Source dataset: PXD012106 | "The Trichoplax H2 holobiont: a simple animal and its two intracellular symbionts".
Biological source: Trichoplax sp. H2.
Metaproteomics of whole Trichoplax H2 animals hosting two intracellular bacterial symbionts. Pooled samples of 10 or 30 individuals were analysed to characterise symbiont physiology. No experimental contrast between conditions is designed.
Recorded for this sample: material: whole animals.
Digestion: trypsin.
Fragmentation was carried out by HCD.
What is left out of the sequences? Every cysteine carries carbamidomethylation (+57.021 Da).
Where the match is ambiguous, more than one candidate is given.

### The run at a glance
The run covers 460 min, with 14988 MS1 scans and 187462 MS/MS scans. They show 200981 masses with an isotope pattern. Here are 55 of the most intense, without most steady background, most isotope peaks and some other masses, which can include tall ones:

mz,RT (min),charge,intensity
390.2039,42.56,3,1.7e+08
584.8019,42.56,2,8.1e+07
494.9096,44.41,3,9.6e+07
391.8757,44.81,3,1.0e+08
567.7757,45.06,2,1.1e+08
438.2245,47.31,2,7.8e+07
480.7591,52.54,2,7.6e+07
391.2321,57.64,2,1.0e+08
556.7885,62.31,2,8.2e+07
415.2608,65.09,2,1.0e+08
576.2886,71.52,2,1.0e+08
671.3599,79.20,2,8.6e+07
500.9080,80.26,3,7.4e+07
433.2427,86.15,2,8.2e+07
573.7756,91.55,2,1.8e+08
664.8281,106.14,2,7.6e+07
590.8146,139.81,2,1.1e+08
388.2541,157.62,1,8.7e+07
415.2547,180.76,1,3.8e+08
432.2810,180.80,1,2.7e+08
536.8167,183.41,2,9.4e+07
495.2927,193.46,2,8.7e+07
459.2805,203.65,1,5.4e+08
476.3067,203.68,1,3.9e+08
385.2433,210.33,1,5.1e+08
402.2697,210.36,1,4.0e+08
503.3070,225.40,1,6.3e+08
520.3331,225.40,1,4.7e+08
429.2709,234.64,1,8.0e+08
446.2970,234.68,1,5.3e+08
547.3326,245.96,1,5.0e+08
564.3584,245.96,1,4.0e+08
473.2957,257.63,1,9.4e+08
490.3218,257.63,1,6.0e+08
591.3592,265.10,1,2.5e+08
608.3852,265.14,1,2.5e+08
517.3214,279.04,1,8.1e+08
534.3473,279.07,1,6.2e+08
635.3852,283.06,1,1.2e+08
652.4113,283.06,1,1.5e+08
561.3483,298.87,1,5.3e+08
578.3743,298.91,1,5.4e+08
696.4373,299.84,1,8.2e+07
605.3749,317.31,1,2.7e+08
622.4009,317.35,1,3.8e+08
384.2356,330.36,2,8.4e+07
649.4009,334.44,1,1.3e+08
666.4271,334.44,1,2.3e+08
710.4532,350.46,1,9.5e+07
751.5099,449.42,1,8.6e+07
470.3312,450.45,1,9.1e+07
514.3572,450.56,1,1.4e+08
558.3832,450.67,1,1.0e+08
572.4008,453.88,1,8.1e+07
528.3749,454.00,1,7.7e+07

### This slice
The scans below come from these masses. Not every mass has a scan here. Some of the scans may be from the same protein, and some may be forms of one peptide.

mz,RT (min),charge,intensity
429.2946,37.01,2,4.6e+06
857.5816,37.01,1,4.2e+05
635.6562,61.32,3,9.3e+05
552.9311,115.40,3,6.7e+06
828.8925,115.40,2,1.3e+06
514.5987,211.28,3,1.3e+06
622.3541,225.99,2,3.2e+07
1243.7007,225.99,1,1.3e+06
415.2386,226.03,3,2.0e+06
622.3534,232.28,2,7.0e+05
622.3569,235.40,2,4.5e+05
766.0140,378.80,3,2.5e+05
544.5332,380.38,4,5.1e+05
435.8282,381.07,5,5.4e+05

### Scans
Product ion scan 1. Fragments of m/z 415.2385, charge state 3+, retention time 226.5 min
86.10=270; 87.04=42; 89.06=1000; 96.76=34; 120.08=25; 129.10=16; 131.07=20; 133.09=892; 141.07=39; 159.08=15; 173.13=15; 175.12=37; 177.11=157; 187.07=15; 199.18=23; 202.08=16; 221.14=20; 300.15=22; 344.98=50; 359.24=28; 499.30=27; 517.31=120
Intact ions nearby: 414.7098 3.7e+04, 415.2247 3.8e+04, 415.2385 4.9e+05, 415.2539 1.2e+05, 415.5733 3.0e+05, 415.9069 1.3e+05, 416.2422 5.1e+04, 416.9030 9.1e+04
Top candidate: ADLINSLGTIAR
Confidence in the match: 0.90
Interpreted peaks: 86.10 (imm. L/I); 517.31 (y5); 175.12 (y1); 359.24 (y3); 499.30 (y5-18); 300.15 (b3); 187.07 (b2); 159.08 (a2)

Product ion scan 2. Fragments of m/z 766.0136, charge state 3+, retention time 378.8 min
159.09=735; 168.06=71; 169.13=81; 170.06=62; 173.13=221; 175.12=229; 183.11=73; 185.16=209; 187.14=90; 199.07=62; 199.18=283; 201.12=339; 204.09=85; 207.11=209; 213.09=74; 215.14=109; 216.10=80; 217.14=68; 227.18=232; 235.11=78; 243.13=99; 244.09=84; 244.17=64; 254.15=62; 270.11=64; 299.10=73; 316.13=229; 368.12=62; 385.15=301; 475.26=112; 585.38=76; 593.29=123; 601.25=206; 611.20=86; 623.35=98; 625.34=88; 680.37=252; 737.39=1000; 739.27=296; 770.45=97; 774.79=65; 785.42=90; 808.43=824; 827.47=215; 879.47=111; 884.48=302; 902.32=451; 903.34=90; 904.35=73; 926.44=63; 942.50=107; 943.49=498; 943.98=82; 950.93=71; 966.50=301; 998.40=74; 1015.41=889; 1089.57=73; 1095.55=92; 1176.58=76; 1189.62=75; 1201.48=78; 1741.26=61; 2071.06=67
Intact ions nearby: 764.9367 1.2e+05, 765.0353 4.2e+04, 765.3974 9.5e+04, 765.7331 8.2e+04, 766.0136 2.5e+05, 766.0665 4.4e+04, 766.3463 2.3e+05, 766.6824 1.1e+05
Top candidate: HNDDEQYIWESAAGGSFTIR
Confidence in the match: 0.99
Interpreted peaks: 737.39 (y7); 1015.41 (b8); 808.43 (y8); 159.09 (imm. W); 902.32 (b7); 966.50 (y10); 739.27 (b6); 680.37 (y6); 316.13 (WE internal); 175.12 (y1); 207.11 (SF-28 internal); 601.25 (b9^2+); 879.47 (y9); 215.14 (TI internal); 623.35 (y5); 1095.55 (y11); 187.14 (TI-28 internal); 611.20 (b5); 235.11 (SF internal); 1201.48 (b9); 998.40 (b8-17)

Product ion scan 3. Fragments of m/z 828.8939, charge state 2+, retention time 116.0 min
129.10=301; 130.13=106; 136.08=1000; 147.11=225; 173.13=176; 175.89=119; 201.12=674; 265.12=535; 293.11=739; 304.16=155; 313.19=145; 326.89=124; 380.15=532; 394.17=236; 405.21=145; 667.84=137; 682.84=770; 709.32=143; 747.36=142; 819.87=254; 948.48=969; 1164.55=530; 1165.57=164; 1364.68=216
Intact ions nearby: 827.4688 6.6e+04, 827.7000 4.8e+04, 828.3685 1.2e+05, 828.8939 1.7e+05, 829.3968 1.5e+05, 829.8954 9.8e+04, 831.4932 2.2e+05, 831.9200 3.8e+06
Top candidate: YESLTDPSKLESCK
Confidence in the match: 0.99
Interpreted peaks: 136.08 (imm. Y); 948.48 (y8); 682.84 (y12^2+); 293.11 (b2); 201.12 (SL internal); 265.12 (a2); 380.15 (b3); 1164.55 (y10); 129.10 (y1-18); 819.87 (parent-18^2+); 394.17 (y3); 147.11 (y1); 1364.68 (y12); 173.13 (SL-28 internal); 313.19 (PSK internal); 747.36 (y13^2+)

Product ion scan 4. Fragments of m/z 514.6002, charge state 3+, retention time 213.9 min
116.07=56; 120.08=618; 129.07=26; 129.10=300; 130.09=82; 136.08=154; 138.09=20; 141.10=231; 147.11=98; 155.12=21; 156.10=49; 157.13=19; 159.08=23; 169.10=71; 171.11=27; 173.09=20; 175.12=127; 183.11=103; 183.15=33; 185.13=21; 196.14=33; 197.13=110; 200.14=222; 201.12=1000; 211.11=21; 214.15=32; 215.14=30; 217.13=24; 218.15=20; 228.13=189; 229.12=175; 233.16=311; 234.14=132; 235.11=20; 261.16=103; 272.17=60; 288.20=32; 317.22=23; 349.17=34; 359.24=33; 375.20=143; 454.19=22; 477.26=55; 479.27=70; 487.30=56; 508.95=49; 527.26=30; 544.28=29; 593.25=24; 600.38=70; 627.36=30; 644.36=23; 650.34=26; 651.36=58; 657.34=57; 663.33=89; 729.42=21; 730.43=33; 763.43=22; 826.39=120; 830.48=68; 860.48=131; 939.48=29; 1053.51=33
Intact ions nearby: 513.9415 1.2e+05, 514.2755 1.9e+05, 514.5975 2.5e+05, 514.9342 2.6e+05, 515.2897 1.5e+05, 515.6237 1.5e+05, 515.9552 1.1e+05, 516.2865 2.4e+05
Top candidate: DLFINIYADKDSK
Confidence in the match: 0.99
Interpreted peaks: 201.12 (a2); 120.08 (imm. F); 233.16 (LF-28 internal); 129.10 (y1-18); 200.14 (IN-28 internal); 228.13 (IN internal); 229.12 (b2); 136.08 (imm. Y); 375.20 (FIN internal); 234.14 (y2); 826.39 (y7); 261.16 (LF internal); 147.11 (y1); 663.33 (y6); 130.09 (y1-17); 657.34 (y11^2+); 477.26 (y4); 349.17 (y3); 1053.51 (y9); 527.26 (y9^2+); 939.48 (y8); 211.11 (b2-18); 235.11 (YA internal)

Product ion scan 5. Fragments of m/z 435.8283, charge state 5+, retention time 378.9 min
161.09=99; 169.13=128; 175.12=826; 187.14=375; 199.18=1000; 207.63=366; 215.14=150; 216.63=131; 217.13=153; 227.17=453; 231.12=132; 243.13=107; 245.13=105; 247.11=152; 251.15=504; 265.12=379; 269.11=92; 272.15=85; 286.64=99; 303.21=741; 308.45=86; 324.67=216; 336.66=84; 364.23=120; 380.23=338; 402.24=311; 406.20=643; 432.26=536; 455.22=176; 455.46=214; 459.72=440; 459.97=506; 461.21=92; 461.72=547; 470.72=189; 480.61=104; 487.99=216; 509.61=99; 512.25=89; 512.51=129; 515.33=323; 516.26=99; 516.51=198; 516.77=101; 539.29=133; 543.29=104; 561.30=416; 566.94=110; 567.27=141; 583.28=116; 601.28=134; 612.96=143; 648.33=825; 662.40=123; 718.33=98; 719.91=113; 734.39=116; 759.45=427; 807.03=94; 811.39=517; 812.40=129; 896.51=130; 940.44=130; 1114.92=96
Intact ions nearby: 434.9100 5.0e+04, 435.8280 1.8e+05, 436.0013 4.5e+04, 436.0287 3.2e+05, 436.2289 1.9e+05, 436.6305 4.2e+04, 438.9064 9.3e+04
Top candidate: IILHMKEEQIEYSEEKR
Confidence in the match: 0.99
Interpreted peaks: 199.18 (a2); 175.12 (y1); 648.33 (y5); 303.21 (y2); 406.20 (y6^2+); 461.72 (y7-18^2+); 432.26 (y3); 811.39 (y6); 251.15 (LH internal); 227.17 (b2); 561.30 (y4); 207.63 (y3-18^2+); 324.67 (y5^2+); 470.72 (y7^2+); 215.14 (IE-28 internal); 567.27 (y13^3+ M+1); 216.63 (y3^2+); 940.44 (y7); 364.23 (ILH internal); 566.94 (y13^3+); 243.13 (IE internal); 543.29 (y4-18); 269.11 (HM internal); 272.15 (y4-18^2+)

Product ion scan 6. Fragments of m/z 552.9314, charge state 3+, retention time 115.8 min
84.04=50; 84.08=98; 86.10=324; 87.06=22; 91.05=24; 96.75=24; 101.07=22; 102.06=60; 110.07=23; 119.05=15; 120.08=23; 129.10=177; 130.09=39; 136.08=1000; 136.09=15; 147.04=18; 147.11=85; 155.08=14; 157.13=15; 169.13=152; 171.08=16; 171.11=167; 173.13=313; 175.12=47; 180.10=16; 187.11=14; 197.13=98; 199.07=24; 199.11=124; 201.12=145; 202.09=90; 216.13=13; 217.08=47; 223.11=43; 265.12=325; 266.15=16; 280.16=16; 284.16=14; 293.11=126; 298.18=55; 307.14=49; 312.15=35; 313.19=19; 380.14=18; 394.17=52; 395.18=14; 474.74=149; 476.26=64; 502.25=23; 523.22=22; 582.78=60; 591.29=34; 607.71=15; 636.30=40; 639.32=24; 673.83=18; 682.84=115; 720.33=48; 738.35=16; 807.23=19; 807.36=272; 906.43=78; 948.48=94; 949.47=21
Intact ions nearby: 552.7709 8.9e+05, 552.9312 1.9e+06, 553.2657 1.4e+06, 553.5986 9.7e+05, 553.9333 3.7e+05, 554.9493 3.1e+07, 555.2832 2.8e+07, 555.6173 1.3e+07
The same neutral mass as scan 3, at another charge and at about the same time. Recurring here: scan 3's b2, b3, y1, y3, y8 and y12^2+.
Top candidate: YESLTDPSKLESCK
Confidence in the match: 0.99
Interpreted peaks: 136.08 (imm. Y); 265.12 (a2); 86.10 (imm. L/I); 173.13 (SL-28 internal); 129.10 (y1-18); 474.74 (y8^2+); 201.12 (SL internal); 293.11 (b2); 682.84 (y12^2+); 84.08 (imm. K-17); 948.48 (y8); 147.11 (y1); 582.78 (y10^2+); 102.06 (imm. E); 394.17 (y3); 84.04 (imm. E-18); 307.14 (y2); 217.08 (ES internal); 636.30 (y5); 130.09 (y1-17); 639.32 (y11^2+); 199.07 (ES-18 internal); 523.22 (y4); 313.19 (PSK internal); 380.14 (b3); 673.83 (y12-18^2+); 738.35 (y13-18^2+); 216.13 (SK internal)
Likely interfering peptide: TPVSEDMLGR (2+), giving 175.12 (y1); 199.11 (b2); 298.18 (b3); 476.26 (y4); 591.29 (y5); 720.33 (y6); 807.36 (y7); 906.43 (y8)

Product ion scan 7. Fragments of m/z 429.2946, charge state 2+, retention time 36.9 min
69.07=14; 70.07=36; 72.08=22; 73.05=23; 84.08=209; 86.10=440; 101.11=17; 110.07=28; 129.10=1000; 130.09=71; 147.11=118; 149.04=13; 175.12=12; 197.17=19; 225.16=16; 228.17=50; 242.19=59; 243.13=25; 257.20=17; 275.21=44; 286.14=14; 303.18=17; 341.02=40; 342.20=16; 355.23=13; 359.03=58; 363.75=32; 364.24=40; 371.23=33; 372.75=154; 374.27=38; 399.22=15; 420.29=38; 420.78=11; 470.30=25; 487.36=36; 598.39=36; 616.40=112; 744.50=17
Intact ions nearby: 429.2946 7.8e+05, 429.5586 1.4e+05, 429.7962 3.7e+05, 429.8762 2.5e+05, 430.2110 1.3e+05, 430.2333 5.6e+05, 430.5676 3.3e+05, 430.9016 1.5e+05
Top candidate: IKEIVKK
Confidence in the match: 0.95
Interpreted peaks: 129.10 (y1-18); 86.10 (imm. L/I); 84.08 (imm. K-17); 372.75 (y6^2+); 147.11 (y1); 616.40 (y5); 130.09 (y1-17); 242.19 (b2); 228.17 (VK internal); 275.21 (y2); 364.24 (y6-17^2+); 374.27 (y3); 420.29 (parent-18^2+); 487.36 (y4); 598.39 (y5-18); 371.23 (b3); 363.75 (y6-18^2+); 470.30 (KEIV internal); 243.13 (EI internal); 72.08 (imm. V); 257.20 (y2-18); 101.11 (imm. K); 744.50 (y6); 225.16 (b2-17); 342.20 (EIV internal); 420.78 (parent-17^2+)

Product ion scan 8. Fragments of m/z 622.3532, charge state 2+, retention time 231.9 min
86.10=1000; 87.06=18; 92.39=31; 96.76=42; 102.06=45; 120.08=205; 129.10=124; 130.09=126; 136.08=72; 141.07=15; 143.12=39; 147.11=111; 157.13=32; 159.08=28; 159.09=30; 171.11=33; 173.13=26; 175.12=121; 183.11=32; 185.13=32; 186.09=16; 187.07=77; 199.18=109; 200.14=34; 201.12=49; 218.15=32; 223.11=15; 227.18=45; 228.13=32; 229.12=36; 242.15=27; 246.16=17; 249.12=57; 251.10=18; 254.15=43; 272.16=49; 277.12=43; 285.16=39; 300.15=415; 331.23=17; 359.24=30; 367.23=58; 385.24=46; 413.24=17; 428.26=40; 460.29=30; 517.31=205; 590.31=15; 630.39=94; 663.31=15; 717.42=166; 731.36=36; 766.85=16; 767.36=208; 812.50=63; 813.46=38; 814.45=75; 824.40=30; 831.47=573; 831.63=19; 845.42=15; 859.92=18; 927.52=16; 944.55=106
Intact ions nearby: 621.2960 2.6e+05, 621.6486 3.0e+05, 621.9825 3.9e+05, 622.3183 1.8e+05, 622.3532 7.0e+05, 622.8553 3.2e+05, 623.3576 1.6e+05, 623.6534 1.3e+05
The same neutral mass as scan 1, at another charge, but 5 min later. Recurring here: scan 1's b2, b3, y1, y3 and y5.
Top candidate: ADLINSLGTIAR
Confidence in the match: 0.99
Interpreted peaks: 86.10 (imm. L/I); 831.47 (y8); 300.15 (b3); 517.31 (y5); 717.42 (y7); 175.12 (y1); 199.18 (LI-28 internal); 944.55 (y9); 630.39 (y6); 187.07 (b2); 814.45 (y8-17); 201.12 (SL internal); 272.16 (a3); 385.24 (a4); 227.18 (LI internal); 143.12 (LG-28 internal); 813.46 (y8-18); 229.12 (DL internal); 200.14 (IN-28 internal); 171.11 (LG internal); 185.13 (IA internal); 228.13 (IN internal); 157.13 (IA-28 internal); 183.11 (SL-18 internal); 359.24 (y3); 460.29 (y4); 159.08 (a2); 173.13 (SL-28 internal); 87.06 (imm. N); 246.16 (y2); 413.24 (b4); 927.52 (y9-17)

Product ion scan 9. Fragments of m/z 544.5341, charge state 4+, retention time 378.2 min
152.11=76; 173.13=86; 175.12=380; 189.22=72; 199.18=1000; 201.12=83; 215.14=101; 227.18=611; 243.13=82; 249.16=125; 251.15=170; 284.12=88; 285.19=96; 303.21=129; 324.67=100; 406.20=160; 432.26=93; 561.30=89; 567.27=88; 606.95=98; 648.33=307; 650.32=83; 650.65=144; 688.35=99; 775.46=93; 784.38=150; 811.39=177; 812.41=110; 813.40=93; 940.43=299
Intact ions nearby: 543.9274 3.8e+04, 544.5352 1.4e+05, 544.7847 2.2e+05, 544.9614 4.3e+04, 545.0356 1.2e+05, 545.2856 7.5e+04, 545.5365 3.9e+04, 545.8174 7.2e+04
Same neutral mass as scan 5, at another charge. Recurring here: scan 5's y2, y3, y4, y5, y5^2+, y6, y6^2+ and y7.
Top candidate: IILHMKEEQIEYSEEKR
Confidence in the match: 0.99
Interpreted peaks: 199.18 (a2); 227.18 (b2); 175.12 (y1); 648.33 (y5); 940.43 (y7); 811.39 (y6); 251.15 (LH internal); 406.20 (y6^2+); 784.38 (y12^2+); 303.21 (y2); 215.14 (IE-28 internal); 324.67 (y5^2+); 432.26 (y3); 561.30 (y4); 650.32 (y15^3+); 243.13 (IE internal); 152.11 (y2^2+)

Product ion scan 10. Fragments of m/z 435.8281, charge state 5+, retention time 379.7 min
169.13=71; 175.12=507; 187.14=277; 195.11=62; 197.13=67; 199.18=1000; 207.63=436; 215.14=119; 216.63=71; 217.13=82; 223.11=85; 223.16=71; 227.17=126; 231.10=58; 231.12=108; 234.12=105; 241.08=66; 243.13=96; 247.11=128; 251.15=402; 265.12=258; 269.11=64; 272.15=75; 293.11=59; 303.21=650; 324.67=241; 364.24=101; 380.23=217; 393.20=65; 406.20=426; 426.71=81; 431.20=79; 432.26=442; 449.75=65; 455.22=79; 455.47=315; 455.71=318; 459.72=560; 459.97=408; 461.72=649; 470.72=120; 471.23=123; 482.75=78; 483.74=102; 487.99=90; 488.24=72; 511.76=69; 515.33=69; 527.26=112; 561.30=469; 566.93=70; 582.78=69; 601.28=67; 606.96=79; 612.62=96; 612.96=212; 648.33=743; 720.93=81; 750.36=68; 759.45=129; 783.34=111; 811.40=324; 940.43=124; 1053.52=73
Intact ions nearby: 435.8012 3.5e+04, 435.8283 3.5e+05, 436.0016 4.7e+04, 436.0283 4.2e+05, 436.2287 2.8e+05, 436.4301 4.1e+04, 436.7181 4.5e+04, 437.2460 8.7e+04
Same precursor as scan 5. Recurring here: scan 5's y4, y5, y5^2+, y6, y6^2+, y7, y7^2+ and y13^3+.
Top candidate: IILHMKEEQIEYSEEKR
Confidence in the match: 0.99
Interpreted peaks: 199.18 (a2); 648.33 (y5); 303.21 (y2); 461.72 (y7-18^2+); 175.12 (y1); 561.30 (y4); 432.26 (y3); 207.63 (y3-18^2+); 406.20 (y6^2+); 251.15 (LH internal); 811.40 (y6); 265.12 (EY-28 internal); 324.67 (y5^2+); 227.17 (b2); 940.43 (y7); 471.23 (y7^2+ M+1); 470.72 (y7^2+); 215.14 (IE-28 internal); 527.26 (y8^2+); 364.24 (ILH internal); 243.13 (IE internal); 612.62 (y14^3+); 272.15 (y4-18^2+); 1053.52 (y8); 223.16 (LH-28 internal); 216.63 (y3^2+); 566.93 (y13^3+); 582.78 (y9-17^2+); 269.11 (HM internal); 293.11 (EY internal)

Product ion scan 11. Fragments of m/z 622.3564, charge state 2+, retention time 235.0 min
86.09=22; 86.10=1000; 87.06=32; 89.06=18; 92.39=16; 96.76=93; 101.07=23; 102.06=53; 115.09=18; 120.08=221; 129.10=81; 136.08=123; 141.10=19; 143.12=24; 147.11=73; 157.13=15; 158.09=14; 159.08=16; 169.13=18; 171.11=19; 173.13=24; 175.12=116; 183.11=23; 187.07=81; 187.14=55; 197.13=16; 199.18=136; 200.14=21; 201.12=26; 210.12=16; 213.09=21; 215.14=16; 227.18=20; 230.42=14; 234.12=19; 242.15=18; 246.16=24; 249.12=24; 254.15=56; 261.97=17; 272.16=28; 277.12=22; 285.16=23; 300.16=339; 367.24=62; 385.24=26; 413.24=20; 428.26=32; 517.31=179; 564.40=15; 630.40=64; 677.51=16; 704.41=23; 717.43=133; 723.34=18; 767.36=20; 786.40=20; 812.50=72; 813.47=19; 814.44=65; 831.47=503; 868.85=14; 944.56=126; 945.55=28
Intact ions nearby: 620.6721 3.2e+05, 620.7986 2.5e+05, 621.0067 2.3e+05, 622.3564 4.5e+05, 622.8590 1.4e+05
The same neutral mass as scan 1, in a different charge state, but 9 min later. Shared peaks include scan 1's b2, b3, y1 and y5.
Top candidate: ADLINSLGTIAR
Confidence in the match: 0.99
Interpreted peaks: 86.10 (imm. L/I); 831.47 (y8); 300.16 (b3); 517.31 (y5); 199.18 (LI-28 internal); 717.43 (y7); 944.56 (y9); 175.12 (y1); 187.07 (b2); 814.44 (y8-17); 630.40 (y6); 187.14 (TI-28 internal); 87.06 (imm. N); 272.16 (a3); 385.24 (a4); 201.12 (SL internal); 143.12 (LG-28 internal); 246.16 (y2); 173.13 (SL-28 internal); 183.11 (SL-18 internal); 413.24 (b4); 227.18 (LI internal); 171.11 (LG internal); 215.14 (TI internal); 197.13 (TI-18 internal); 159.08 (a2); 158.09 (y1-17)

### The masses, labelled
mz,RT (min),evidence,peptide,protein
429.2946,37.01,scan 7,IKEIVKK,Hsp90 (B3S0J1)
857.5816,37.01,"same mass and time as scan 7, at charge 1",IKEIVKK,Hsp90 (B3S0J1)
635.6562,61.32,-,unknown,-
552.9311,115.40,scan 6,YESLTDPSKLESCK,Hsp90 (B3S0J1)
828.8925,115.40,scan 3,YESLTDPSKLESCK,Hsp90 (B3S0J1)
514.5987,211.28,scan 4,DLFINIYADKDSK,Hsp90 (B3S0J1)
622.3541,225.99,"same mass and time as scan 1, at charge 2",ADLINSLGTIAR,Hsp90 (B3S0J1)
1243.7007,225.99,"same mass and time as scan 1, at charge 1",ADLINSLGTIAR,Hsp90 (B3S0J1)
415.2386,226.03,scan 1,ADLINSLGTIAR,Hsp90 (B3S0J1)
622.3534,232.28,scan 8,ADLINSLGTIAR,Hsp90 (B3S0J1)
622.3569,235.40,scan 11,ADLINSLGTIAR,Hsp90 (B3S0J1)
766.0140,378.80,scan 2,HNDDEQYIWESAAGGSFTIR,Hsp90 (B3S0J1)
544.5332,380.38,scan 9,IILHMKEEQIEYSEEKR,Hsp90 (B3S0J1)
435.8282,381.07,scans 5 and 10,IILHMKEEQIEYSEEKR,Hsp90 (B3S0J1)

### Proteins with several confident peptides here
- Scans 1, 2, 3, 4, 5, 6, 7, 8, 9, 10 and 11: 6 peptides of Hsp90 (TRIADDRAFT_57068, B3S0J1, Trichoplax adhaerens). These scans cover residues 56-82, 96-107, 149-168 and 181-204 of its 722 residues.